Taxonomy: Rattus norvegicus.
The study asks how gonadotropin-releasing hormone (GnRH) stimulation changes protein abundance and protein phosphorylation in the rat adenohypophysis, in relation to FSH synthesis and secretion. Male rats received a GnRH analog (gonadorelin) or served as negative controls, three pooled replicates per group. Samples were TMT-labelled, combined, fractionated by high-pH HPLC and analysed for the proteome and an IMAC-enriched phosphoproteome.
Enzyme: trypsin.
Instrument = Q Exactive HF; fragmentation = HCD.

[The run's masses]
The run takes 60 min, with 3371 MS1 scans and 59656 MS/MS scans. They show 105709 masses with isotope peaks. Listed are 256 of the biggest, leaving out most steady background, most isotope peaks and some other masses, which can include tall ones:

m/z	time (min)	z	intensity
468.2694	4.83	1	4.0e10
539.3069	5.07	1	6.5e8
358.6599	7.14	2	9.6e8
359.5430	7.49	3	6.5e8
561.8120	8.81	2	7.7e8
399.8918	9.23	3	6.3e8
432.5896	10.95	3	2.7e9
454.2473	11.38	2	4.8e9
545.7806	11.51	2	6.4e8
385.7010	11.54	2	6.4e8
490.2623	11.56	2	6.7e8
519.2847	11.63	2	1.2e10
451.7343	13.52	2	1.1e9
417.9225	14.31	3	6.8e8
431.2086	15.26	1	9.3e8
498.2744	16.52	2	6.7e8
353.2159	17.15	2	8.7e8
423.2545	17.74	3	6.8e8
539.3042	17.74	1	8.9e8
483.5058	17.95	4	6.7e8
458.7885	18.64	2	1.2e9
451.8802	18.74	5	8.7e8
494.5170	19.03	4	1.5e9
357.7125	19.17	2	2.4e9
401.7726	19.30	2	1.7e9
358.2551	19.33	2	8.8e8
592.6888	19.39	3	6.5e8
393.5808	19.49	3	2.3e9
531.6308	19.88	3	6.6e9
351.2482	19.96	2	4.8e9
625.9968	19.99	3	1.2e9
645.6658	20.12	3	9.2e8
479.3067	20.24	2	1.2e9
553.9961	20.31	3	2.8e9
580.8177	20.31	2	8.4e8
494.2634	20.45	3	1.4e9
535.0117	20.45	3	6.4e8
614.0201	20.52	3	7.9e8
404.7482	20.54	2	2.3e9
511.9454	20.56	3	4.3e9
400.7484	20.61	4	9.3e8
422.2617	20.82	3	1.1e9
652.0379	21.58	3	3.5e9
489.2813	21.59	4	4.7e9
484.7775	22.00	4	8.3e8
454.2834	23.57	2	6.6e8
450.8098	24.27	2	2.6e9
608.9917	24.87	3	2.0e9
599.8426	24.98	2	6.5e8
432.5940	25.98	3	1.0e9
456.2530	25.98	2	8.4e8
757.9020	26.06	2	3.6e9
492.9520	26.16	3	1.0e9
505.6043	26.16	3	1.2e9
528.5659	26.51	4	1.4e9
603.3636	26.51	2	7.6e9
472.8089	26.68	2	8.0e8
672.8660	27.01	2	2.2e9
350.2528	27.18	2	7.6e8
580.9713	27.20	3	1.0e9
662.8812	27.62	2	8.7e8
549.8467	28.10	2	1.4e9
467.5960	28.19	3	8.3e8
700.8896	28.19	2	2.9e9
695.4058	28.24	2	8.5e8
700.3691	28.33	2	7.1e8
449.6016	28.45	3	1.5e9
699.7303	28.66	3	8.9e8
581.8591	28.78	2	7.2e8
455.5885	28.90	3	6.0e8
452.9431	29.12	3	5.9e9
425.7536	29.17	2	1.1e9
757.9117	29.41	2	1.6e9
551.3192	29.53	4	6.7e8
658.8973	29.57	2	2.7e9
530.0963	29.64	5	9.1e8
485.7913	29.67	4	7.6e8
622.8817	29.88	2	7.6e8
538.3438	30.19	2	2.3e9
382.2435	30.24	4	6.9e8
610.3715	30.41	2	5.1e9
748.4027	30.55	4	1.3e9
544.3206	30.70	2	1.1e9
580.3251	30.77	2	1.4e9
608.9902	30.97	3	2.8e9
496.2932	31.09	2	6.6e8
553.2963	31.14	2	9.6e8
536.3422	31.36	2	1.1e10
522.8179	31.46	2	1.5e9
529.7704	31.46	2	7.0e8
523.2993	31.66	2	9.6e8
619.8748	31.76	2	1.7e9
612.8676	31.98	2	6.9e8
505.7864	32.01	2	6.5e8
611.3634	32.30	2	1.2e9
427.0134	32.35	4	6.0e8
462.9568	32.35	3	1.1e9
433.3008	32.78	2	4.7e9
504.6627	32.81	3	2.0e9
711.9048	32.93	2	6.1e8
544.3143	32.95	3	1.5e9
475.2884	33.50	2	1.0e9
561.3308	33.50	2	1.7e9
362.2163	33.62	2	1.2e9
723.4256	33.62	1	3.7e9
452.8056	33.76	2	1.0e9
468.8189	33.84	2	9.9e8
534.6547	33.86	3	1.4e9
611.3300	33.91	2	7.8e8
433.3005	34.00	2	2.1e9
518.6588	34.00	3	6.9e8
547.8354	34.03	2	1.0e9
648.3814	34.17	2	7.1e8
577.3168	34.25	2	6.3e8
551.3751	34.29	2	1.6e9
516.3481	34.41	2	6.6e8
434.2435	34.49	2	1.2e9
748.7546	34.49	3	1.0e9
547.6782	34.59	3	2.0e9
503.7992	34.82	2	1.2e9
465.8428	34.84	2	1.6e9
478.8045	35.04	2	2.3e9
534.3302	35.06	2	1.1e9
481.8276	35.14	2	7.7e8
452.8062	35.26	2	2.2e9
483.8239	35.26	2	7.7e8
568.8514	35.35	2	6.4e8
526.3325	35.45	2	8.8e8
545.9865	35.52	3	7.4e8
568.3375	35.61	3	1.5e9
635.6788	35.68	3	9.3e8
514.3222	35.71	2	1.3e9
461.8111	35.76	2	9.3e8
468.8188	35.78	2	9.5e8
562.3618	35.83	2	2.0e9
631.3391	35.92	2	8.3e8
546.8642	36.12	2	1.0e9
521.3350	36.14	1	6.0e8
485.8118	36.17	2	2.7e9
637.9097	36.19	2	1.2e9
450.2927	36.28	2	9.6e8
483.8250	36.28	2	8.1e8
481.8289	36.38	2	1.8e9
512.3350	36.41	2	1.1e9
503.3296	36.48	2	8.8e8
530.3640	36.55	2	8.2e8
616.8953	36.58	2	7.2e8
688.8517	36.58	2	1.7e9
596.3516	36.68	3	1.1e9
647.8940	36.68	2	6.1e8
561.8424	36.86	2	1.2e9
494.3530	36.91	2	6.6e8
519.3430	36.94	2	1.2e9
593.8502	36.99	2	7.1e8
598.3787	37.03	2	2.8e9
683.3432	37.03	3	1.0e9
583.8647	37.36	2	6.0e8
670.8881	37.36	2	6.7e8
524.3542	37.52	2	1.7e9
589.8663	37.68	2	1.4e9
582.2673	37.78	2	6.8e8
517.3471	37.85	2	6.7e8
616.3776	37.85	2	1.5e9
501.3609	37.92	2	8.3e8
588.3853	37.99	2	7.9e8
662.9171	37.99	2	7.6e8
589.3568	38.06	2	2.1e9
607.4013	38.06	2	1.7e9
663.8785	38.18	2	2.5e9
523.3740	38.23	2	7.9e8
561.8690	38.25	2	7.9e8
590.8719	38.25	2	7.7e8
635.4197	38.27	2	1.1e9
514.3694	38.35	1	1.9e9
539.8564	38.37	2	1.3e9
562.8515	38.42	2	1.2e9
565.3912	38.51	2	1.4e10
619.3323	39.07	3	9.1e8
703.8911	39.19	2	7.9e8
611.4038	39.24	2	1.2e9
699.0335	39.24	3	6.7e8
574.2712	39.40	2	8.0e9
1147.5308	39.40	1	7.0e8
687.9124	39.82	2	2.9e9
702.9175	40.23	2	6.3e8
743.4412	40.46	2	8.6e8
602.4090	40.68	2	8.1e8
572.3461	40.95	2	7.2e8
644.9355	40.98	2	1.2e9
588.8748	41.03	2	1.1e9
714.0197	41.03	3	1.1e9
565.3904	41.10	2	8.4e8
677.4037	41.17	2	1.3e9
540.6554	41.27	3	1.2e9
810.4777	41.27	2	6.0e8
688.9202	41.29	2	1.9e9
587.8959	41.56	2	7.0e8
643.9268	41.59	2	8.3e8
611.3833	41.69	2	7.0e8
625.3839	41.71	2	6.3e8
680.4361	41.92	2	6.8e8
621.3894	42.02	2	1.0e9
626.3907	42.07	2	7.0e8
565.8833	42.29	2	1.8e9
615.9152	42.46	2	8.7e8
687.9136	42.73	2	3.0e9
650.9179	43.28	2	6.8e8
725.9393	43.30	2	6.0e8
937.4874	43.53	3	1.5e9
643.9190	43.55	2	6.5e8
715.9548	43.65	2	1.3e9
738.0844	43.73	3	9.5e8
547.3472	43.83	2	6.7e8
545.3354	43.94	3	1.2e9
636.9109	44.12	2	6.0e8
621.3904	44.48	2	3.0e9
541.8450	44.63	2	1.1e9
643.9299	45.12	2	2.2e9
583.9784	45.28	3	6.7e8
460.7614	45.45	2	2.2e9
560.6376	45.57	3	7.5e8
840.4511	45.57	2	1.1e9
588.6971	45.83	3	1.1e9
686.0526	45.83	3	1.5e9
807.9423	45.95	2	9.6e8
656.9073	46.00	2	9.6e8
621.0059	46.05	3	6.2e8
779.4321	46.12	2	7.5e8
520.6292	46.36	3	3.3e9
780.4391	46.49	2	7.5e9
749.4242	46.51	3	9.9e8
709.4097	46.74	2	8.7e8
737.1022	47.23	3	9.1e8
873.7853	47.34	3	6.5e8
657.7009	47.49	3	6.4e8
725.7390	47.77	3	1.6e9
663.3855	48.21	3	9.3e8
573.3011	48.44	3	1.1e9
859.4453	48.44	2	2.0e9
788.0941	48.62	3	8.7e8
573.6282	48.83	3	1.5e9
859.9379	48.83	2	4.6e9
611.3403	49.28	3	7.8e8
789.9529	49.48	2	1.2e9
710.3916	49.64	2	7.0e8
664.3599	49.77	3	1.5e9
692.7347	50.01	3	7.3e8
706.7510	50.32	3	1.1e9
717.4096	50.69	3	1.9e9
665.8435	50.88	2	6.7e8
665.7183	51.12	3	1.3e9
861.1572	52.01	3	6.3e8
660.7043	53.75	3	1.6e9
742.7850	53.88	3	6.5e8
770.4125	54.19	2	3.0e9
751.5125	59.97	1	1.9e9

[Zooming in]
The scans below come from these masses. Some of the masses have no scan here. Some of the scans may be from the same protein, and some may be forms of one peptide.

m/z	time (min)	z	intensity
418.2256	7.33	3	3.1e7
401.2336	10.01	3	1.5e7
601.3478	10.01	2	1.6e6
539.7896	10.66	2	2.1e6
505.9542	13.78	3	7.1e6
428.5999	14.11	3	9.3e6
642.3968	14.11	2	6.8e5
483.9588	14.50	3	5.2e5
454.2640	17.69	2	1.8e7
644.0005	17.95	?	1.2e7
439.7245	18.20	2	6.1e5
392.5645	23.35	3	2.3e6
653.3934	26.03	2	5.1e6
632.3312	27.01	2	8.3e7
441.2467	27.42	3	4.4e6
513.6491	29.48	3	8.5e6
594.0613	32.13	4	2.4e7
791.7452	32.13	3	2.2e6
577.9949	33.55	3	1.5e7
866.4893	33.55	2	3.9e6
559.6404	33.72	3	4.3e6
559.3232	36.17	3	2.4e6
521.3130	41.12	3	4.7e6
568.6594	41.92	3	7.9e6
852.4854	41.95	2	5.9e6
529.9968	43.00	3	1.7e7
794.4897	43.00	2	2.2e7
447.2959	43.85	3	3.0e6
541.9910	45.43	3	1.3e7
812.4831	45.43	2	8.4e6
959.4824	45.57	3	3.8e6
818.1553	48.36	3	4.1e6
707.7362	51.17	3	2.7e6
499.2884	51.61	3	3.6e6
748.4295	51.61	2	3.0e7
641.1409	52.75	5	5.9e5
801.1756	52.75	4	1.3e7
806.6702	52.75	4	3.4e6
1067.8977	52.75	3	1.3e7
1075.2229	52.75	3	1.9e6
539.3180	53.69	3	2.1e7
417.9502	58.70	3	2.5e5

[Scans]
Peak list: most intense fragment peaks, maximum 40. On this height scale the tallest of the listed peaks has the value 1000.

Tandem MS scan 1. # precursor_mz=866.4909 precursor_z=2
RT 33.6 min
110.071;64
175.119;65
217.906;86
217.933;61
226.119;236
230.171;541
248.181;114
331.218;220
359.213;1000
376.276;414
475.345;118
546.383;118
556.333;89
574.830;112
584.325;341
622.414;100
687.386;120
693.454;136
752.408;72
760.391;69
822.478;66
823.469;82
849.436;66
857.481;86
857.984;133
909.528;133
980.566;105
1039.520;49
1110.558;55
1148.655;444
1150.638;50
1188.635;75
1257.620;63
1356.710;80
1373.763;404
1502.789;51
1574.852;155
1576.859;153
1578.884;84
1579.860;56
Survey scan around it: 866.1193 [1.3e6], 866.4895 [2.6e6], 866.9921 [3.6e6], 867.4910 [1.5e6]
Proposed peptide: [TMT6plex]-EPQPAASEAFVK[TMT6plex], confident
From: PRKCA-binding protein (Pick1, Q9EP80)
Peak labels: 376.276 y1 +K[TMT6plex], 475.345 y2 +V, 622.414 y3 +F, 693.454 y4 +A, 909.528 y6 +SE, 980.566 y7 +A, 1148.655 y9 +PA, 574.830 y9²⁺, 1373.763 y11 +PQ, 687.386 y11²⁺, 359.213 b1 +[TMT6plex]-E, 584.325 b3 +PQ, 752.408 b5 +PA, 1039.520 b8 +ASE, 1110.558 b9 +A, 1257.620 b10 +F, 1356.710 b11 +V, 331.218 a1, 556.333 a3, 857.481 parent-H2O²⁺, 857.984 parent-NH3²⁺, 226.119 internal PQ, 230.171 cleaved tag

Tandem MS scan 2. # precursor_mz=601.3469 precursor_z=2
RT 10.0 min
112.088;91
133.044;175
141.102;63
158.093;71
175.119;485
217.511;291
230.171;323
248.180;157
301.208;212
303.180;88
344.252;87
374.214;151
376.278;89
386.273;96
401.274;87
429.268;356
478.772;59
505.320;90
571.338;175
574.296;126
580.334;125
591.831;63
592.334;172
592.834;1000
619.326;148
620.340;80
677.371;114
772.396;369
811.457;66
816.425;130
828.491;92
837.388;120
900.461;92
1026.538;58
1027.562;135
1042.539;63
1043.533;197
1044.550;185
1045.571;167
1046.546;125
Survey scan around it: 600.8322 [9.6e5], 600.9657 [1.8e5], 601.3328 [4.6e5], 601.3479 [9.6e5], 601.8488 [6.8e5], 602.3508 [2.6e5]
Proposed peptide: [TMT6plex]-RLEAEQAR, fairly confident
From: Microtubule-associated protein 7 (Map7, A0ABK0L9L9)
Peak labels: 175.119 y1 +R, 374.214 y3 +QA, 574.296 y5 +AE, 816.425 y7 +LE, 386.273 b1 +[TMT6plex]-R, 828.491 b5, 478.772 b6²⁺ +Q, 1027.562 b7 +A, 158.093 y1-NH3, 811.457 b5-NH3, 592.334 parent-H2O²⁺, 592.834 parent-NH3²⁺, 112.088 Imm-R-NH3, 230.171 cleaved tag

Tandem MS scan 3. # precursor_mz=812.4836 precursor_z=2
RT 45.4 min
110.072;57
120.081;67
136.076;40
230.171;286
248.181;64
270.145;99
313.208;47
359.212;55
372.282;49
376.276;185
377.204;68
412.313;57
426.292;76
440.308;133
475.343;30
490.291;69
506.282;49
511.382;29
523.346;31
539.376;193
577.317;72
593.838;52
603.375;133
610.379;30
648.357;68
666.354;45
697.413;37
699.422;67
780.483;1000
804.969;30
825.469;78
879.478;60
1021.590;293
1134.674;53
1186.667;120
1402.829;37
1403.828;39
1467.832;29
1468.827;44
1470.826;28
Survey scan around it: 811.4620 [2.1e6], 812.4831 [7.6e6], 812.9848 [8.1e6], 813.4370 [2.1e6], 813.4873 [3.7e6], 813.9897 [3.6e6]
Proposed peptide: [TMT6plex]-M[Oxidation]ILPVGASSFK[TMT6plex], confident
From: Beta-enolase (Eno3, P15429)
Peak labels: 376.276 y1 +K[TMT6plex], 523.346 y2 +F, 610.379 y3 +S, 697.413 y4 +S, 825.469 y6 +GA, 1021.590 y8 +PV, 1134.674 y9 +L, 377.204 b1 +[TMT6plex]-M[Oxidation], 490.291 b2 +I, 603.375 b3 +L, 426.292 b2-CH4SO, 539.376 b3-CH4SO, 780.483 parent-CH4SO²⁺, 120.081 Imm-F, 230.171 cleaved tag

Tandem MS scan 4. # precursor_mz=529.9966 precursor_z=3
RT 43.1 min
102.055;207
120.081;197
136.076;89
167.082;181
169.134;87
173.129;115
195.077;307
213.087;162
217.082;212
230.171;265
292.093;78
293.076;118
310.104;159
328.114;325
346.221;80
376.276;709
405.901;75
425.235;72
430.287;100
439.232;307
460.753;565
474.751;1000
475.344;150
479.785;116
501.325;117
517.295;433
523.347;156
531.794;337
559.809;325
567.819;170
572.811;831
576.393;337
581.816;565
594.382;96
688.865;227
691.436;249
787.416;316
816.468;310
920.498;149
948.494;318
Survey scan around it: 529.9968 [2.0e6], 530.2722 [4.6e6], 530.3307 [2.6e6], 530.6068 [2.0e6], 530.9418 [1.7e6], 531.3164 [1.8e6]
Proposed peptide: [TMT6plex]-LTGISDPVTVK[TMT6plex], confident
From: Noelin (Olfm1, Q62609)
Peak labels: 376.276 y1 +K[TMT6plex], 475.344 y2 +V, 576.393 y3 +T, 501.325 b3 +[TMT6plex]-LTG, 816.468 b6 +ISD, 230.171 cleaved tag

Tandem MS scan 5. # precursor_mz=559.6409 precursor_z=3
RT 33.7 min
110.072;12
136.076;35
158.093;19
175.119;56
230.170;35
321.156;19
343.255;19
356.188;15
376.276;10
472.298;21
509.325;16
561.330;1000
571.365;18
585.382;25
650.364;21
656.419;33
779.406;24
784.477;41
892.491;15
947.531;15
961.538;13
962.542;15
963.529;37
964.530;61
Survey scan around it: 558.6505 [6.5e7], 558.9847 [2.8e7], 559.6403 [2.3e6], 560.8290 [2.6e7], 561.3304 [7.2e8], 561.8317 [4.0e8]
Proposed peptide: [TMT6plex]-LSSSSATLLNSPDR, tentative; else [TMT6plex]-IEVQDTSGGTTALR, doubtful
From: Microtubule-associated protein 7 (Map7, A0ABK0L9L9), if the peptide is right
Peak labels under the best match: 175.119 y1 +R, 343.255 b1 +[TMT6plex]-L, 158.093 y1-NH3, 230.170 cleaved tag

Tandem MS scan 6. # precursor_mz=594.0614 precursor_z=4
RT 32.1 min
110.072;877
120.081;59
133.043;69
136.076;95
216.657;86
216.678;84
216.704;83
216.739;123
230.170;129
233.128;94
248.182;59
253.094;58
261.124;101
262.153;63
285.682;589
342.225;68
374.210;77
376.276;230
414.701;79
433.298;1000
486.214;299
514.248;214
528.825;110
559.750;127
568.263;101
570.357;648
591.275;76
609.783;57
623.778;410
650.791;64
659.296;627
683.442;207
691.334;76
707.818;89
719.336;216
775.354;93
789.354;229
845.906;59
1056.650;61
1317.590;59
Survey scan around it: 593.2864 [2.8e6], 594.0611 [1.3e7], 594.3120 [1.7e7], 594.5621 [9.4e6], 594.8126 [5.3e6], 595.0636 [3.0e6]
Proposed peptide: [TMT6plex]-SNC[Carbamidomethyl]QHDFQAPYLLHGK[TMT6plex], confident
From: MICOS complex subunit Mic10 (Micos10, B2RYW8)
Peak labels: 376.276 y1 +K[TMT6plex], 433.298 y2 +G, 570.357 y3 +H, 285.682 y3²⁺, 683.442 y4 +L, 342.225 y4²⁺, 1056.650 y7 +PYL, 528.825 y7²⁺, 591.275 b3 +[TMT6plex]-SNC[Carbamidomethyl], 719.336 b4 +Q, 486.214 b6²⁺ +HD, 559.750 b7²⁺ +F, 623.778 b8²⁺ +Q, 1317.590 b9 +A, 659.296 b9²⁺, 707.818 b10²⁺ +P, 789.354 b11²⁺ +Y, 845.906 b12²⁺ +L, 233.128 internal PY-CO, 253.094 internal HD, 261.124 internal PY, 374.210 internal PYL, 110.072 Imm-H, 120.081 Imm-F, 133.043 Imm-C(cam), 136.076 Imm-Y, 230.170 cleaved tag

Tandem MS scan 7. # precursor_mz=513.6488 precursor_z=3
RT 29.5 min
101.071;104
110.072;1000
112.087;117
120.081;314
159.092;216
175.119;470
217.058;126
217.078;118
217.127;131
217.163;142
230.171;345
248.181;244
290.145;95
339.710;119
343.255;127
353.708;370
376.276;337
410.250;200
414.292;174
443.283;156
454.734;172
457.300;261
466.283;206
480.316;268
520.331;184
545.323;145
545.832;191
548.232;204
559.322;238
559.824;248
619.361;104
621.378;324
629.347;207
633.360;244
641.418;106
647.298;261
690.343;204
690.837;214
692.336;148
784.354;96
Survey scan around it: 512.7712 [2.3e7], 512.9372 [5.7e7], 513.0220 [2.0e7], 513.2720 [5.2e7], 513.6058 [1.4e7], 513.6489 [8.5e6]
Proposed peptide: [TMT6plex]-IHPELVTGSK[TMT6plex], confident
From: Hamartin (Tsc1, Q9Z136)
Peak labels: 376.276 y1 +K[TMT6plex], 520.331 y3 +GS, 621.378 y4 +T, 343.255 b1 +[TMT6plex]-I, 480.316 b2 +H, 353.708 b4²⁺ +PE, 410.250 b5²⁺ +L, 110.072 Imm-H, 230.171 cleaved tag

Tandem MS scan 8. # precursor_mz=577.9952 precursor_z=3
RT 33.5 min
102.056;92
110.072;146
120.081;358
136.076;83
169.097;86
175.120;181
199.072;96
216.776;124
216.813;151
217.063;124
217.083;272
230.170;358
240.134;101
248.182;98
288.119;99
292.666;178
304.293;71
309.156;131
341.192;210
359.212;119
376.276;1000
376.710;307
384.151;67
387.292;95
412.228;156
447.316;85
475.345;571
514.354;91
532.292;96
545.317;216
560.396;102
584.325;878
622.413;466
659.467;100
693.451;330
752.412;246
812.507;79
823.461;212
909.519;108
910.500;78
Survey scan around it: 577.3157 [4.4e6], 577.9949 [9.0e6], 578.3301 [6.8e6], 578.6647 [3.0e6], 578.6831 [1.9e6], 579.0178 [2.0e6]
Same neutral mass as scan 1, in a different charge state and at about the same time. Shared peaks include that scan's b1, b3, b5, y1, y2, y3, y4 and y6.
Proposed peptide: [TMT6plex]-EPQPAASEAFVK[TMT6plex], confident
From: PRKCA-binding protein (Pick1, Q9EP80)
Peak labels: 376.276 y1 +K[TMT6plex], 475.345 y2 +V, 622.413 y3 +F, 693.451 y4 +A, 909.519 y6 +SE, 359.212 b1 +[TMT6plex]-E, 584.325 b3 +PQ, 752.412 b5 +PA, 823.461 b6 +A, 169.097 internal PA, 199.072 internal SE-H2O, 217.083 internal SE, 240.134 internal PAA, 288.119 internal ASE, 102.056 Imm-E, 120.081 Imm-F, 230.170 cleaved tag

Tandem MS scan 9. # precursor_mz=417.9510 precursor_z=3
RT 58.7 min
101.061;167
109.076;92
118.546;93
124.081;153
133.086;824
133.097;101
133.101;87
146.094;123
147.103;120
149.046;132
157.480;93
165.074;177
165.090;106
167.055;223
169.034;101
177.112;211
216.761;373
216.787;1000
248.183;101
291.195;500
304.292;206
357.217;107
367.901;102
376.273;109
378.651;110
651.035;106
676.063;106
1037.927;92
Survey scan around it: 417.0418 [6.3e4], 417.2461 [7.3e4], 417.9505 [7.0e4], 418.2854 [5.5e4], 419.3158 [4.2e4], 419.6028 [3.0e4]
Proposed peptide: none found

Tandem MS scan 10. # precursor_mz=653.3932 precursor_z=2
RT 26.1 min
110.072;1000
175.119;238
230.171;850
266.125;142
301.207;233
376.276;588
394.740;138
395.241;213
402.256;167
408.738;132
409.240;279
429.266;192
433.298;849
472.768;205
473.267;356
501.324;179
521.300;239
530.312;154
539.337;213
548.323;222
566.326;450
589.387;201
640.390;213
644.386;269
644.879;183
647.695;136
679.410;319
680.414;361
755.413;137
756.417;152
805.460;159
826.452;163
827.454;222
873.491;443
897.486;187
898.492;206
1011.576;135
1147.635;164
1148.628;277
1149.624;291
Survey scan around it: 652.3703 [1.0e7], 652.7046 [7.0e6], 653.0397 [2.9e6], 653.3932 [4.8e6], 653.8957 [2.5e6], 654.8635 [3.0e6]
Proposed peptide: unknown
Part of the spectrum fits: [TMT6plex]-AQHLHQLAADTYK[TMT6plex] (3+), giving 376.276 y1, 429.266 b2, 539.337 y2, 566.326 b3, 640.390 y3, 679.410 b4, 755.413 y4, 826.452 y5, 897.486 y6

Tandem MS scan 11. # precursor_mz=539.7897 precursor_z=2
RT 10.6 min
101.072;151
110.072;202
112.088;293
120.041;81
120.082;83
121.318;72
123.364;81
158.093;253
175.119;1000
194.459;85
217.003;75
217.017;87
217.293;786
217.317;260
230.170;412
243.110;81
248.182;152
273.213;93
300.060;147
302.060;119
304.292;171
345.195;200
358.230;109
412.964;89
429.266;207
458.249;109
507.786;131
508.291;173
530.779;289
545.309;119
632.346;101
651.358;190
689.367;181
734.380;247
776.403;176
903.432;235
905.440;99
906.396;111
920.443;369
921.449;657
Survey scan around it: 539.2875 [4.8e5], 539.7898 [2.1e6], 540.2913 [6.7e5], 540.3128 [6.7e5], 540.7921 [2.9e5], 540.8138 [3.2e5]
Proposed peptide: [TMT6plex]-DSLSGSQR, confident
From: Hamartin (Tsc1, Q9Z136)
Peak labels: 175.119 y1 +R, 734.380 y7, 345.195 b1 +[TMT6plex]-D, 545.309 b3 +SL, 632.346 b4 +S, 689.367 b5 +G, 776.403 b6 +S, 158.093 y1-NH3, 530.779 parent-H2O²⁺, 101.072 Imm-Q, 112.088 Imm-R-NH3, 230.170 cleaved tag

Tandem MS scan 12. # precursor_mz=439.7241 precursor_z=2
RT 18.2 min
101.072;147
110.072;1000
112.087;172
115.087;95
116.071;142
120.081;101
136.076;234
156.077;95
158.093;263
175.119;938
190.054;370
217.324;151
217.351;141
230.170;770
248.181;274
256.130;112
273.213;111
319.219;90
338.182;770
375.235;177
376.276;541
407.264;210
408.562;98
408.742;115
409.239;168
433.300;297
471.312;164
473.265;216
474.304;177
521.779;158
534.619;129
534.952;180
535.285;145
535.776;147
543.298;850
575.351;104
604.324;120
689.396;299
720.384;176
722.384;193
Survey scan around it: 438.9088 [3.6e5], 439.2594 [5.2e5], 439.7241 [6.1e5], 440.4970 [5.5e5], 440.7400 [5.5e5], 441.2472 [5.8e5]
Proposed peptide: [Acetyl]-M[Oxidation]NTVLSR, confident
From: Signal peptidase complex subunit 3 (Spcs3, D3ZF12)
Peak labels: 175.119 y1 +R, 375.235 y3 +LS, 474.304 y4 +V, 575.351 y5 +T, 689.396 y6 +N, 190.054 b1 +[Acetyl]-M[Oxidation], 158.093 y1-NH3, 112.087 Imm-R-NH3

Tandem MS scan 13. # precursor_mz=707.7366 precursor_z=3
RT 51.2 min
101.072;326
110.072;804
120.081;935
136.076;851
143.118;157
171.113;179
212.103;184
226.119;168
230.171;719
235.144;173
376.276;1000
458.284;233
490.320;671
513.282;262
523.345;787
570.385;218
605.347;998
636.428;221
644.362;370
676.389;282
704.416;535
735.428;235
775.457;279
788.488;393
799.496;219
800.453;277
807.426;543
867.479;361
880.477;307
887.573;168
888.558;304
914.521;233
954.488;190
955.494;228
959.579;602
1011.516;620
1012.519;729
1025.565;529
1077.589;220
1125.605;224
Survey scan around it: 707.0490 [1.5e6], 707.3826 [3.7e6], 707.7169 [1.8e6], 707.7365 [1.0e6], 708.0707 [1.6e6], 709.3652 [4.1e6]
Proposed peptide: [TMT6plex]-ALFDVLAHPQNYFK[TMT6plex], confident
From: Signal peptide, CUB and EGF-like domain-containing protein 1 (Scube1, F1M987)
Peak labels: 376.276 y1 +K[TMT6plex], 523.345 y2 +F, 800.453 y4 +NY, 1025.565 y6 +PQ, 513.282 y6²⁺, 676.389 b4, 775.457 b5 +V, 959.579 b7 +LA, 101.072 Imm-Q, 110.072 Imm-H, 120.081 Imm-F, 136.076 Imm-Y, 230.171 cleaved tag
Likely also present: [TMT6plex]-EVWYFGLQYVDNK[TMT6plex] (3+), giving 458.284 b2, 490.320 y2, 605.347 y3, 644.362 b3, 704.416 y4, 807.426 b4, 867.479 y5, 1011.516 b6

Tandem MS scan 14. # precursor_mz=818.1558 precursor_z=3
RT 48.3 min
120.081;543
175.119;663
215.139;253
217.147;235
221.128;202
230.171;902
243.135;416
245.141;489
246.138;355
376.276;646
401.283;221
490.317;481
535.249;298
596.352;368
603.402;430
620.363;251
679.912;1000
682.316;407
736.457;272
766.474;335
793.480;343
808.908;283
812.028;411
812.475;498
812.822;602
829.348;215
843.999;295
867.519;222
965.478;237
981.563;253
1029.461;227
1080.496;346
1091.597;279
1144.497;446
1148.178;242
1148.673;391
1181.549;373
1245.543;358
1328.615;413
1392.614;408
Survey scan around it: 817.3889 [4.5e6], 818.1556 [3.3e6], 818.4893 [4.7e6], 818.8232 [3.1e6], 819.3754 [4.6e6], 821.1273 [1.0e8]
Proposed peptide: [TMT6plex]-TIK[TMT6plex]PMLTDLNTYLNK[TMT6plex], confident
From: PRKCA-binding protein (Pick1, Q9EP80)
Peak labels: 376.276 y1 +K[TMT6plex], 490.317 y2 +N, 603.402 y3 +L, 766.474 y4 +Y, 867.519 y5 +T, 981.563 y6 +N, 401.283 b3²⁺ +[TMT6plex]-TIK[TMT6plex], 679.912 b8²⁺, 736.457 b9²⁺ +L, 793.480 b10²⁺ +N, 843.999 b11²⁺ +T, 812.475 parent-NH3³⁺, 230.171 cleaved tag

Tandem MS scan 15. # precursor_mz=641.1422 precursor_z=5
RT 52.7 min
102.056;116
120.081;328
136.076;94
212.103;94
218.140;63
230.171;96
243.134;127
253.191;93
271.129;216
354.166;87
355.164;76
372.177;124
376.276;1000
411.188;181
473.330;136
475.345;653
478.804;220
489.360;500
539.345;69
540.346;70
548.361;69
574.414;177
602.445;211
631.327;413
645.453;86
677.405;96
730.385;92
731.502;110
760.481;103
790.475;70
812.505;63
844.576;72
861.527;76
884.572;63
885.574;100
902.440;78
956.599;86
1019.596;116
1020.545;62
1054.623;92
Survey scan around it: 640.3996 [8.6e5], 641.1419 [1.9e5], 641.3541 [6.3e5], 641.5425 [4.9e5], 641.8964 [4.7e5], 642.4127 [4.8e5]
Proposed peptide: [TMT6plex]-DATNVGDEGGFAPNILENNEALELLK[TMT6plex], fairly confident
From: Beta-enolase (Eno3, P15429)
Peak labels: 376.276 y1 +K[TMT6plex], 489.360 y2 +L, 602.445 y3 +L, 844.576 y5 +LE, 631.327 b4, 730.385 b5 +V, 902.440 b7 +GD, 212.103 internal PN, 243.134 internal LE, 102.056 Imm-E, 120.081 Imm-F, 230.171 cleaved tag

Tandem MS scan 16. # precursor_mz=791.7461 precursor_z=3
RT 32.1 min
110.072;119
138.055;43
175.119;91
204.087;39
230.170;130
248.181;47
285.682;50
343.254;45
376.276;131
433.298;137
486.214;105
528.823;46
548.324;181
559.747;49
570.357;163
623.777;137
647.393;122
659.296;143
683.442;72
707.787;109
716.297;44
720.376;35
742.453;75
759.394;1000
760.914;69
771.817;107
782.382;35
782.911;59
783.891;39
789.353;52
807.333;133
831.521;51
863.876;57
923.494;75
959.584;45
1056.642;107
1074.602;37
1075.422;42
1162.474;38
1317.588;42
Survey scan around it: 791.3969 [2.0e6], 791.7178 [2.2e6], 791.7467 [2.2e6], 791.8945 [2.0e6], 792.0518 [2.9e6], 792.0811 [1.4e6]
Same neutral mass as scan 6, in a different charge state and at about the same time. The peaks in common include scan 6's b11²⁺, y1, y2, y3, y3²⁺, y4, y7 and y7²⁺.
Proposed peptide: [TMT6plex]-SNC[Carbamidomethyl]QHDFQAPYLLHGK[TMT6plex], confident
From: MICOS complex subunit Mic10 (Micos10, B2RYW8)
Peak labels: 376.276 y1 +K[TMT6plex], 433.298 y2 +G, 570.357 y3 +H, 285.682 y3²⁺, 683.442 y4 +L, 959.584 y6 +YL, 1056.642 y7 +P, 528.823 y7²⁺, 486.214 b6²⁺, 559.747 b7²⁺ +F, 623.777 b8²⁺ +Q, 1317.588 b9 +A, 659.296 b9²⁺, 789.353 b11²⁺ +PY, 110.072 Imm-H, 230.170 cleaved tag

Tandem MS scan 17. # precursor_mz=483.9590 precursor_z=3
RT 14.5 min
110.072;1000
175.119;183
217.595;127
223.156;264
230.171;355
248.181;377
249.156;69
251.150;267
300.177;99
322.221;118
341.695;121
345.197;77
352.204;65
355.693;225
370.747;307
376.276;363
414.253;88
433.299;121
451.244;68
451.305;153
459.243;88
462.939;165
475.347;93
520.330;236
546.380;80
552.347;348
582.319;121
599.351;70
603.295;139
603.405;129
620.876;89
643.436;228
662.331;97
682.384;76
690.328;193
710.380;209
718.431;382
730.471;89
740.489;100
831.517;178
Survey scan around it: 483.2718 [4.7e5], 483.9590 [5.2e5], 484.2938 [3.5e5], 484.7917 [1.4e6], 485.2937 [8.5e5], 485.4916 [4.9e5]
Proposed peptide: [TMT6plex]-ASHGQPPAVK[TMT6plex], confident
From: 3'-5' exoribonuclease HELZ2 (Helz2, D4ADC2)
Peak labels: 376.276 y1 +K[TMT6plex], 475.347 y2 +V, 546.380 y3 +A, 643.436 y4 +P, 322.221 y4²⁺, 740.489 y5 +P, 370.747 y5²⁺, 582.319 b4, 710.380 b5 +Q, 355.693 b5²⁺, 682.384 a5, 110.072 Imm-H, 230.171 cleaved tag

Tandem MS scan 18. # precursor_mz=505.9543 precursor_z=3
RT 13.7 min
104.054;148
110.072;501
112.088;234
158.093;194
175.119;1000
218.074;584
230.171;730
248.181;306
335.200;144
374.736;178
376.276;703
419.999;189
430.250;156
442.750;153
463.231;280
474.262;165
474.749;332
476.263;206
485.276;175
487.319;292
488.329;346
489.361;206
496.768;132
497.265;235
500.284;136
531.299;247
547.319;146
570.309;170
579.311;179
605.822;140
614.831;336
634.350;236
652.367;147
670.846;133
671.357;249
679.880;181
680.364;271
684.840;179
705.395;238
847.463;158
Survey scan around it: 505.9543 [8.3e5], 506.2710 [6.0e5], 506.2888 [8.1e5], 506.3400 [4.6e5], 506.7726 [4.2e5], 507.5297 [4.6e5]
Proposed peptide: [TMT6plex]-GRPEAAASSTALR, confident
From: Junction mediating and regulatory protein, p53 cofactor (Jmy, M0R8J3)
Peak labels: 175.119 y1 +R, 547.319 y5, 634.350 y6 +S, 705.395 y7 +A, 847.463 y9 +AA, 335.200 b4²⁺, 485.276 b8²⁺, 579.311 b10²⁺ +ST, 614.831 b11²⁺ +A, 671.357 b12²⁺ +L, 158.093 y1-NH3, 652.367 b4-NH3, 476.263 b8-H2O²⁺, 570.309 b10-H2O²⁺, 605.822 b11-H2O²⁺, 500.284 parent-NH3³⁺, 112.088 Imm-R-NH3, 230.171 cleaved tag

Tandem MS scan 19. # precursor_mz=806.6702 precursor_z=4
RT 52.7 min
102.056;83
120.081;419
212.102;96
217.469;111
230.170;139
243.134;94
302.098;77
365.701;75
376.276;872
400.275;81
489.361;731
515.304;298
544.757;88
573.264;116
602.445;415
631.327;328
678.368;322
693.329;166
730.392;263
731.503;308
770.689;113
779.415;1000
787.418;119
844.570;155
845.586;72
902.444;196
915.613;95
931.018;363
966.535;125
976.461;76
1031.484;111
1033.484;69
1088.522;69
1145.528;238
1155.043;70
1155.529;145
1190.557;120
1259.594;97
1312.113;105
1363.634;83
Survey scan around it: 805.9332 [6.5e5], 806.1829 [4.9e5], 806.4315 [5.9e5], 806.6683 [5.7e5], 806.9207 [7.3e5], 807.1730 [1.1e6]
Against scan 15, the neutral mass is about 21.98 Da heavier. The peaks in common include that scan's b4, b5, b7, y1, y2, y3 and y5.
Proposed peptide: [TMT6plex]-DATNVGDEGGFAPNILENNEALELLK[TMT6plex] + a sodium ion in place of a proton (+21.982 Da) (site open), fairly confident
From: Beta-enolase (Eno3, P15429)
Peak labels: 376.276 y1 +K[TMT6plex], 489.361 y2 +L, 602.445 y3 +L, 844.570 y5 +LE, 915.613 y6 +A, 931.018 y14²⁺, 966.535 y15²⁺ +A, 631.327 b4, 730.392 b5 +V, 787.418 b6 +G, 902.444 b7 +D, 1031.484 b8 +E, 1145.528 b10 +GG, 1363.634 b12 +FA, 212.102 internal PN, 243.134 internal LE, 302.098 internal GDE, 102.056 Imm-E, 120.081 Imm-F, 230.170 cleaved tag

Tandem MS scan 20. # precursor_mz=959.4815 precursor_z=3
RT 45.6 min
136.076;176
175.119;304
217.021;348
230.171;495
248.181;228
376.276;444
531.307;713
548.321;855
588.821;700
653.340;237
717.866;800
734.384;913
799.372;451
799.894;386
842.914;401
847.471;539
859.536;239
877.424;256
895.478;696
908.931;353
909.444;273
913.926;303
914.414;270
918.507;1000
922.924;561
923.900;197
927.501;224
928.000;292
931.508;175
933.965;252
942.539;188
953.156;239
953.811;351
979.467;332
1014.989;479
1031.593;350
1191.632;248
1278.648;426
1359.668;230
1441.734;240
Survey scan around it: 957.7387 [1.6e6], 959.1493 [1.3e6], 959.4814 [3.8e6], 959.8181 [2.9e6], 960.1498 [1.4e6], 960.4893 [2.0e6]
Proposed peptide: [TMT6plex]-VK[TMT6plex]EMDDEEYSC[Carbamidomethyl]IALGEPLYR isolated at M+1, confident
From: PRKCA-binding protein (Pick1, Q9EP80)
Peak labels: 175.119 y1 +R, 548.321 y4 +PLY, 734.384 y6 +GE, 847.471 y7 +L, 918.507 y8 +A, 1031.593 y9 +I, 1191.632 y10 +C[Carbamidomethyl], 1278.648 y11 +S, 1441.734 y12 +Y, 531.307 b5²⁺, 588.821 b6²⁺ +D, 653.340 b7²⁺ +E, 717.866 b8²⁺ +E, 842.914 b10²⁺ +YS, 922.924 b11²⁺ +C[Carbamidomethyl], 979.467 b12²⁺ +I, 1014.989 b13²⁺ +A, 913.926 b11-H2O²⁺, 914.414 b11-NH3²⁺, 953.156 parent-H2O³⁺, 136.076 Imm-Y, 230.171 cleaved tag

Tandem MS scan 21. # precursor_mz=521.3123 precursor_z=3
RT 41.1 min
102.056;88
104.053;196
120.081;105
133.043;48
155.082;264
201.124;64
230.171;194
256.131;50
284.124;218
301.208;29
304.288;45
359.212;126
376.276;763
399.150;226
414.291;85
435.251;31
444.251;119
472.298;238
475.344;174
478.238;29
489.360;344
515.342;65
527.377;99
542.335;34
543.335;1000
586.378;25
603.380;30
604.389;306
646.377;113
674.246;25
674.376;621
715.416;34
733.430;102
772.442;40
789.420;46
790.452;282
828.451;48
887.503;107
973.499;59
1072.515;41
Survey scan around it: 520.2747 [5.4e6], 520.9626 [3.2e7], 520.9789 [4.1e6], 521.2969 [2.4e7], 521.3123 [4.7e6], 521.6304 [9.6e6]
Proposed peptide: [TMT6plex]-AILC[Carbamidomethyl]NDGLVK[TMT6plex] isolated at M+1, confident
From: PRKCA-binding protein (Pick1, Q9EP80)
Peak labels: 376.276 y1 +K[TMT6plex], 475.344 y2 +V, 301.208 b1 +[TMT6plex]-A, 414.291 b2 +I, 527.377 b3 +L, 973.499 b7, 133.043 Imm-C(cam), 230.171 cleaved tag

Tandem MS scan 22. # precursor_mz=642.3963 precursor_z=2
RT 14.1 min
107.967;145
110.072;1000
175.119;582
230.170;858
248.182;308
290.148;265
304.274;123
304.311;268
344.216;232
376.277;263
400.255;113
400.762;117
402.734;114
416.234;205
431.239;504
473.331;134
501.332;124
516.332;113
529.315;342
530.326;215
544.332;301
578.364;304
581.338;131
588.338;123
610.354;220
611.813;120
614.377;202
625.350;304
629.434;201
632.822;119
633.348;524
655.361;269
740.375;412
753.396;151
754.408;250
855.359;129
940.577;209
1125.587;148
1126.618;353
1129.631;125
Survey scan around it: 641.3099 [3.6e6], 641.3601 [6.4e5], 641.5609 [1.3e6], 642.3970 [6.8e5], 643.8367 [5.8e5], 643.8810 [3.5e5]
Proposed peptide: [TMT6plex]-NPVDRPK[TMT6plex], fairly confident
From: Microtubule-associated protein 7 (Map7, A0ABK0L9L9)
Peak labels: 376.277 y1 +K[TMT6plex], 473.331 y2 +P, 629.434 y3 +R, 940.577 y6 +PVD, 344.216 b1 +[TMT6plex]-N, 655.361 b4 +PVD, 230.170 cleaved tag

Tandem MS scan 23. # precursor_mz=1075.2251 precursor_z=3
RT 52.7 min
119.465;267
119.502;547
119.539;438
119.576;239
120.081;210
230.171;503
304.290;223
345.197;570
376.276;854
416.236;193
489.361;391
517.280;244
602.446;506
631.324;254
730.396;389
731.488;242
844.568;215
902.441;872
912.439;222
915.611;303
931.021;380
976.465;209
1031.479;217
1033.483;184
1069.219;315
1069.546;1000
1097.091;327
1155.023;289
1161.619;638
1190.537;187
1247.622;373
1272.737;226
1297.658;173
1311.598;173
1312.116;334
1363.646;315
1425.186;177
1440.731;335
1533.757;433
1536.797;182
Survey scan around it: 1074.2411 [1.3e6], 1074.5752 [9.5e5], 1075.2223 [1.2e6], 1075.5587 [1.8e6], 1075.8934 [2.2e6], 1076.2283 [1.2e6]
Same neutral mass as scan 19, in a different charge state and at about the same time. Recurring here: that scan's b8, b12, y1, y2, y3, y5, y6 and y14²⁺.
Proposed peptide: [TMT6plex]-DATNVGDEGGFAPNILENNEALELLK[TMT6plex] with a sodium ion in place of a proton (+21.982 Da); the site is not settled, fairly confident
From: Beta-enolase (Eno3, P15429)
Peak labels: 376.276 y1 +K[TMT6plex], 489.361 y2 +L, 602.446 y3 +L, 731.488 y4 +E, 844.568 y5 +L, 915.611 y6 +A, 1272.737 y9 +NNE, 931.021 y14²⁺, 1097.091 y18²⁺, 1161.619 y19²⁺ +E, 1247.622 y21²⁺ +GD, 345.197 b1 +[TMT6plex]-D, 416.236 b2 +A, 517.280 b3 +T, 631.324 b4 +N, 730.396 b5 +V, 902.441 b7 +GD, 1031.479 b8 +E, 1363.646 b12, 1069.219 parent-H2O³⁺, 1069.546 parent-NH3³⁺, 120.081 Imm-F, 230.171 cleaved tag

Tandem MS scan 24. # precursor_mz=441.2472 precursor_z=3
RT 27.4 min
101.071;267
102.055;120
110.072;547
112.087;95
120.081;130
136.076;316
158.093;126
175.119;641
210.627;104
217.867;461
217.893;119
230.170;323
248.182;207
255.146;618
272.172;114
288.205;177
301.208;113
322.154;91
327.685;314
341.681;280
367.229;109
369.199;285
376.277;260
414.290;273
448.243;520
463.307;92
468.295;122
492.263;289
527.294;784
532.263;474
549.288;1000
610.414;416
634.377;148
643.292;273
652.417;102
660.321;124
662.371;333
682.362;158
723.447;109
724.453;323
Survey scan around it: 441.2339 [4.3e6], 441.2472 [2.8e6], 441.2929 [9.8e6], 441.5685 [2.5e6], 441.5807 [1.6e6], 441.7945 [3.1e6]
Proposed peptide: [TMT6plex]-SMPHLPGTPR, confident
From: Microtubule-associated protein 7 (Map7, A0ABK0L9L9)
Peak labels: 175.119 y1 +R, 272.172 y2 +P, 527.294 y5 +PGT, 448.243 b2 +[TMT6plex]-SM, 341.681 b4²⁺ +PH, 158.093 y1-NH3, 255.146 y2-NH3, 110.072 Imm-H, 112.087 Imm-R-NH3, 230.170 cleaved tag

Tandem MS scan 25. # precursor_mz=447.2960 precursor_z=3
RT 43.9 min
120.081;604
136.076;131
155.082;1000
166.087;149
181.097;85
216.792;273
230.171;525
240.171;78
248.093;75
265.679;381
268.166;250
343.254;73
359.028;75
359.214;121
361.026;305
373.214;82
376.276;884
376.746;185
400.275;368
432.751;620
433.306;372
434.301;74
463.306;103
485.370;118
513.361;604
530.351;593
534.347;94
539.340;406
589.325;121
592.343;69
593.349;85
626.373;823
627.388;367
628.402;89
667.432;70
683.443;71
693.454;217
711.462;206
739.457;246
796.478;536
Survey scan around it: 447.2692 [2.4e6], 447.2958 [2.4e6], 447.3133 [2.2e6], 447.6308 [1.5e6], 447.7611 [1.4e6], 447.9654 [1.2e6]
Proposed peptide: [TMT6plex]-LGIPTVPGK[TMT6plex], confident
From: PRKCA-binding protein (Pick1, Q9EP80)
Peak labels: 376.276 y1 +K[TMT6plex], 530.351 y3 +PG, 265.679 y3²⁺, 343.254 b1 +[TMT6plex]-L, 400.275 b2 +G, 513.361 b3 +I, 711.462 b5 +PT, 693.454 b5-H2O, 485.370 a3, 268.166 internal GIP, 230.171 cleaved tag

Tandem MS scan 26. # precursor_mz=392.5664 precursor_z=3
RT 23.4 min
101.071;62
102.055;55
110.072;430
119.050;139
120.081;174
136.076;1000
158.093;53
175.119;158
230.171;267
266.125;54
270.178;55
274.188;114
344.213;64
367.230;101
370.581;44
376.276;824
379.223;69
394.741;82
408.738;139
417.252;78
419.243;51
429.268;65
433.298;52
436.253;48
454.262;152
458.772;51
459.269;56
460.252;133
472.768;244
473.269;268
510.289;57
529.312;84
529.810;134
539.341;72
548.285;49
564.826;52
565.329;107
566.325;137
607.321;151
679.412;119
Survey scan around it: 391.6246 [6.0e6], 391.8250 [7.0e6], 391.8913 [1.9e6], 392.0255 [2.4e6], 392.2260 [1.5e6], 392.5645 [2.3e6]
Proposed peptide: [TMT6plex]-RLEEIMR, fairly confident
From: Microtubule-associated protein 7 (Map7, A0ABK0L9L9)
Peak labels: 175.119 y1 +R, 419.243 y3 +IM, 548.285 y4 +E, 379.223 b4²⁺, 158.093 y1-NH3, 102.055 Imm-E, 230.171 cleaved tag

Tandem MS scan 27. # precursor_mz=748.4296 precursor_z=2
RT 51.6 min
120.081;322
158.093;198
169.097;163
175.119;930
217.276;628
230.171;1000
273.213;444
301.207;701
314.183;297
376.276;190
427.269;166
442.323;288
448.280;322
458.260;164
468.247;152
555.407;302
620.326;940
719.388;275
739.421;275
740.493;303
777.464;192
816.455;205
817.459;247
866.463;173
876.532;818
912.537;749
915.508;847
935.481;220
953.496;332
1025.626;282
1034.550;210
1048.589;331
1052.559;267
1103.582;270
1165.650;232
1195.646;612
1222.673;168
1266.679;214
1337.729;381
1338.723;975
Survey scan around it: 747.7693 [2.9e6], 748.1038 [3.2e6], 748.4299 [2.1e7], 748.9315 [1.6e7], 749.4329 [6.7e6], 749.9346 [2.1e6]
Proposed peptide: [TMT6plex]-AFGDVFSVIGVR, confident
From: PRKCA-binding protein (Pick1, Q9EP80)
Peak labels: 175.119 y1 +R, 777.464 y7, 876.532 y8 +V, 1048.589 y10 +GD, 1195.646 y11 +F, 301.207 b1 +[TMT6plex]-A, 448.280 b2 +F, 620.326 b4 +GD, 719.388 b5 +V, 866.463 b6 +F, 953.496 b7 +S, 1052.559 b8 +V, 1165.650 b9 +I, 1222.673 b10 +G, 158.093 y1-NH3, 314.183 y3-NH3, 427.269 y4-NH3, 935.481 b7-H2O, 1034.550 b8-H2O, 273.213 a1, 739.421 parent-H2O²⁺, 120.081 Imm-F, 230.171 cleaved tag

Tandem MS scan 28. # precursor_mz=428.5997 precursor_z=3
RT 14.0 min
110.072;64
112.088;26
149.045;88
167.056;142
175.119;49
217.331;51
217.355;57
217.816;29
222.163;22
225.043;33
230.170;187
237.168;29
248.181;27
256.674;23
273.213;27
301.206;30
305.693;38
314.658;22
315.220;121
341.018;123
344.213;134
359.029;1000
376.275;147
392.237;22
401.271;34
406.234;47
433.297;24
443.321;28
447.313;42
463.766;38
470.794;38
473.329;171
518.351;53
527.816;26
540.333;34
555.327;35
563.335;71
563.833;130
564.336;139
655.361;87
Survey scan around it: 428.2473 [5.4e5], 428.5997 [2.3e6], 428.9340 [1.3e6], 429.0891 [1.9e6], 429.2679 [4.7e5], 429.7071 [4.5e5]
The same neutral mass as scan 22, in a different charge state and at about the same time. Recurring here: scan 22's b1, b4, y1 and y2.
Proposed peptide: [TMT6plex]-NPVDRPK[TMT6plex], confident
From: Microtubule-associated protein 7 (Map7, A0ABK0L9L9)
Peak labels: 376.275 y1 +K[TMT6plex], 473.329 y2 +P, 237.168 y2²⁺, 315.220 y3²⁺ +R, 470.794 y6²⁺ +PVD, 344.213 b1 +[TMT6plex]-N, 540.333 b3 +PV, 655.361 b4 +D, 406.234 b5²⁺ +R, 112.088 Imm-R-NH3, 230.170 cleaved tag

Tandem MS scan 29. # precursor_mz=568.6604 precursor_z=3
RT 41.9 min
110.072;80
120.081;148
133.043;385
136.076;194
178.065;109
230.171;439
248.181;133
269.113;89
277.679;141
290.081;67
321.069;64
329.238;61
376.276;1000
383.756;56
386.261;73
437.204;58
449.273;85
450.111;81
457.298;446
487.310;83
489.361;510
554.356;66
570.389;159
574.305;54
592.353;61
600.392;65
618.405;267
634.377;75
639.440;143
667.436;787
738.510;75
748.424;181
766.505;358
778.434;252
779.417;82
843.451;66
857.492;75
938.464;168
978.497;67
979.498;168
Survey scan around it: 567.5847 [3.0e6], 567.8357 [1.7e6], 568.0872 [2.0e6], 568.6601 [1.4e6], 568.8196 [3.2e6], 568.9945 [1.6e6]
Proposed peptide: [TMT6plex]-VGAPLVC[Carbamidomethyl]C[Carbamidomethyl]EIK[TMT6plex], confident
From: Fatty acid CoA ligase Acsl3 (Acsl3, Q63151)
Peak labels: 376.276 y1 +K[TMT6plex], 489.361 y2 +I, 618.405 y3 +E, 778.434 y4 +C[Carbamidomethyl], 938.464 y5 +C[Carbamidomethyl], 329.238 b1 +[TMT6plex]-V, 386.261 b2 +G, 457.298 b3 +A, 554.356 b4 +P, 667.436 b5 +L, 766.505 b6 +V, 600.392 y3-H2O, 639.440 a5, 738.510 a6, 290.081 internal C[Carbamidomethyl]E, 321.069 internal C[Carbamidomethyl]C[Carbamidomethyl], 450.111 internal C[Carbamidomethyl]C[Carbamidomethyl]E, 133.043 Imm-C(cam), 230.171 cleaved tag

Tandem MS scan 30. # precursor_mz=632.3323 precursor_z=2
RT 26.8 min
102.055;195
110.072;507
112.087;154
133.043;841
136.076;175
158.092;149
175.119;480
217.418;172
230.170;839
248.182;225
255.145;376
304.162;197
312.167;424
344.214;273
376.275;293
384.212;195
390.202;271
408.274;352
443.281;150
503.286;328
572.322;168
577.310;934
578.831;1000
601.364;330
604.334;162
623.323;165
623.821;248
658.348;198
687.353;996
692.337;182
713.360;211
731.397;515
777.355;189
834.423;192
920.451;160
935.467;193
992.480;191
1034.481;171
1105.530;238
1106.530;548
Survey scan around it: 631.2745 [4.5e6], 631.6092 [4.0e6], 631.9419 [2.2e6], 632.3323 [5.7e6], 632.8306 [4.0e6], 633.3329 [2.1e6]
Proposed peptide: [TMT6plex]-NVEDFTGPR, confident
From: Signal peptidase complex subunit 3 (Spcs3, D3ZF12)
Peak labels: 175.119 y1 +R, 577.310 y5, 692.337 y6 +D, 920.451 y8 +VE, 344.214 b1 +[TMT6plex]-N, 443.281 b2 +V, 572.322 b3 +E, 687.353 b4 +D, 834.423 b5 +F, 935.467 b6 +T, 158.092 y1-NH3, 255.145 y2-NH3, 312.167 y3-NH3, 623.323 parent-H2O²⁺, 623.821 parent-NH3²⁺, 102.055 Imm-E, 112.087 Imm-R-NH3, 230.170 cleaved tag

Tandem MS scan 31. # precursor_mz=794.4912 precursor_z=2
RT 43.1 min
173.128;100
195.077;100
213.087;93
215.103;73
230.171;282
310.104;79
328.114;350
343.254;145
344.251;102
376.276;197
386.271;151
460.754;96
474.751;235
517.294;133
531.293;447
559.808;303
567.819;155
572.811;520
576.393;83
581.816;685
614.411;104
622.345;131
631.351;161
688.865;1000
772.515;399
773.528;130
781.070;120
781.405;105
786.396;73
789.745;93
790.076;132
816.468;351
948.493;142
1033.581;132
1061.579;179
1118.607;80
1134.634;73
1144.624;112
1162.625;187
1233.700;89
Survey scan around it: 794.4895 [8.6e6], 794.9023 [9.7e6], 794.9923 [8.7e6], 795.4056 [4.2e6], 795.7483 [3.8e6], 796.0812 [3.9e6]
Same neutral mass as scan 4, in a different charge state and at about the same time. Shared peaks include that scan's b6, y1 and y3.
Proposed peptide: [TMT6plex]-LTGISDPVTVK[TMT6plex], confident
From: Noelin (Olfm1, Q62609)
Peak labels: 376.276 y1 +K[TMT6plex], 576.393 y3 +TV, 772.515 y5 +PV, 343.254 b1 +[TMT6plex]-L, 614.411 b4 +TGI, 816.468 b6 +SD, 230.171 cleaved tag

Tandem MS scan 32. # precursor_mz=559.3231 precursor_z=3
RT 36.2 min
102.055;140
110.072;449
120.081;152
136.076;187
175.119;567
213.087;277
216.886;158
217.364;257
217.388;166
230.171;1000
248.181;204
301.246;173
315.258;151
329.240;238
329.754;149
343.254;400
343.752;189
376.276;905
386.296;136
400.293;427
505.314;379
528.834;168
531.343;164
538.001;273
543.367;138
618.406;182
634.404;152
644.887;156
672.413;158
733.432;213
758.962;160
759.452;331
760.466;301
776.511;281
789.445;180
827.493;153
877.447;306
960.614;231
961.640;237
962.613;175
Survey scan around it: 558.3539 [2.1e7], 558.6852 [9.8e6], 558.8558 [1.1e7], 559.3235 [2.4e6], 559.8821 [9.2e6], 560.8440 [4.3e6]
Proposed peptide: [TMT6plex]-VTIESSPDLEK[TMT6plex], confident
From: Microtubule-associated protein 7 (Map7, A0ABK0L9L9)
Peak labels: 376.276 y1 +K[TMT6plex], 505.314 y2 +E, 618.406 y3 +L, 733.432 y4 +D, 329.240 b1 +[TMT6plex]-V, 543.367 b3 +TI, 672.413 b4 +E, 759.452 b5 +S, 301.246 a1, 102.055 Imm-E, 230.171 cleaved tag

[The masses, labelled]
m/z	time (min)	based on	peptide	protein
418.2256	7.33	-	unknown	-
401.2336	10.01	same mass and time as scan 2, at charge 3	[TMT6plex]-RLEAEQAR	Map7
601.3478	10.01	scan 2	[TMT6plex]-RLEAEQAR	Map7
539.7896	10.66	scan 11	[TMT6plex]-DSLSGSQR	Tsc1
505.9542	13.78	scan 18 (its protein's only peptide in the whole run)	[TMT6plex]-GRPEAAASSTALR	Jmy (rests on one peptide)
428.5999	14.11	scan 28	[TMT6plex]-NPVDRPK[TMT6plex]	Map7
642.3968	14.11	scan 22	[TMT6plex]-NPVDRPK[TMT6plex]	Map7
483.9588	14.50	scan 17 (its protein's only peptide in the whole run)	[TMT6plex]-ASHGQPPAVK[TMT6plex]	Helz2 (rests on one peptide)
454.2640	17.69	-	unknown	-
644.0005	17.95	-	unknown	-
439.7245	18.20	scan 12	[Acetyl]-M[Oxidation]NTVLSR	Spcs3
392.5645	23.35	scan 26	[TMT6plex]-RLEEIMR	Map7
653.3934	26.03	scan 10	unknown	-
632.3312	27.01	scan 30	[TMT6plex]-NVEDFTGPR	Spcs3
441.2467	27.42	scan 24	[TMT6plex]-SMPHLPGTPR	Map7
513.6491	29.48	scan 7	[TMT6plex]-IHPELVTGSK[TMT6plex]	Tsc1
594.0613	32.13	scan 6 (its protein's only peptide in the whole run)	[TMT6plex]-SNC[Carbamidomethyl]QHDFQAPYLLHGK[TMT6plex]	Micos10 (rests on one peptide)
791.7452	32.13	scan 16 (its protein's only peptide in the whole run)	[TMT6plex]-SNC[Carbamidomethyl]QHDFQAPYLLHGK[TMT6plex]	Micos10 (rests on one peptide)
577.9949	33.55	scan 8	[TMT6plex]-EPQPAASEAFVK[TMT6plex]	Pick1
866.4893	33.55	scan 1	[TMT6plex]-EPQPAASEAFVK[TMT6plex]	Pick1
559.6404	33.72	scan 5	[TMT6plex]-LSSSSATLLNSPDR (uncertain)	Map7, if the peptide is right
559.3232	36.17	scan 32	[TMT6plex]-VTIESSPDLEK[TMT6plex]	Map7
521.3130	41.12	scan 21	[TMT6plex]-AILC[Carbamidomethyl]NDGLVK[TMT6plex] isolated at M+1	Pick1
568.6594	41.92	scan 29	[TMT6plex]-VGAPLVC[Carbamidomethyl]C[Carbamidomethyl]EIK[TMT6plex]	Acsl3
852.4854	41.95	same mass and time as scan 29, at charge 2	[TMT6plex]-VGAPLVC[Carbamidomethyl]C[Carbamidomethyl]EIK[TMT6plex]	Acsl3
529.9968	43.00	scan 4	[TMT6plex]-LTGISDPVTVK[TMT6plex]	Olfm1
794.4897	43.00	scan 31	[TMT6plex]-LTGISDPVTVK[TMT6plex]	Olfm1
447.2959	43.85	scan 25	[TMT6plex]-LGIPTVPGK[TMT6plex]	Pick1
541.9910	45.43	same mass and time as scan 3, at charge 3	[TMT6plex]-M[Oxidation]ILPVGASSFK[TMT6plex]	Eno3
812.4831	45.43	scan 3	[TMT6plex]-M[Oxidation]ILPVGASSFK[TMT6plex]	Eno3
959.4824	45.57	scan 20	[TMT6plex]-VK[TMT6plex]EMDDEEYSC[Carbamidomethyl]IALGEPLYR isolated at M+1	Pick1
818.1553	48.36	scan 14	[TMT6plex]-TIK[TMT6plex]PMLTDLNTYLNK[TMT6plex]	Pick1
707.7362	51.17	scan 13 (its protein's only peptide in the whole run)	[TMT6plex]-ALFDVLAHPQNYFK[TMT6plex]	Scube1 (rests on one peptide)
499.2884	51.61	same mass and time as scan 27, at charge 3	[TMT6plex]-AFGDVFSVIGVR	Pick1
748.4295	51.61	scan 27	[TMT6plex]-AFGDVFSVIGVR	Pick1
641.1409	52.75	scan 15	[TMT6plex]-DATNVGDEGGFAPNILENNEALELLK[TMT6plex]	Eno3
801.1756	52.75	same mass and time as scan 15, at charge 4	[TMT6plex]-DATNVGDEGGFAPNILENNEALELLK[TMT6plex]	Eno3
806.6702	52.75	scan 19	[TMT6plex]-DATNVGDEGGFAPNILENNEALELLK[TMT6plex], carrying a sodium ion in place of a proton (+21.982 Da) at an undetermined site	Eno3
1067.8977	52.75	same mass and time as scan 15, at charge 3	[TMT6plex]-DATNVGDEGGFAPNILENNEALELLK[TMT6plex]	Eno3
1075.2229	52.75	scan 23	[TMT6plex]-DATNVGDEGGFAPNILENNEALELLK[TMT6plex] + a sodium ion in place of a proton (+21.982 Da) (site open)	Eno3
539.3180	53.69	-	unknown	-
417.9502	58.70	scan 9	unknown	-

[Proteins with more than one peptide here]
- Scans 1, 8, 14, 20, 21, 25 and 27: 6 peptides of PRKCA-binding protein (Pick1, Q9EP80). These scans cover residues 14-22, 142-151, 186-209, 227-241 and 267-286 of its 416 residues.
- Scans 2, 22, 24, 26, 28 and 32: 5 peptides of Microtubule-associated protein 7 (Map7, A0ABK0L9L9). These scans cover residues 289-295, 356-365, 530-537, 600-606 and 665-675 of its 745 residues. Scan 5 may belong here too.
- Scans 3, 15, 19 and 23: 2 peptides of Beta-enolase (Eno3, P15429). These scans cover residues 169-179 and 203-228 of its 434 residues.
- Scans 7 and 11: 2 peptides of Hamartin (Tsc1, Q9Z136). These scans cover residues 229-238 and 510-517 of its 1163 residues.
- Scans 12 and 30: 2 peptides of Signal peptidase complex subunit 3 (Spcs3, D3ZF12). These scans cover residues 1-7 and 50-58 of its 183 residues.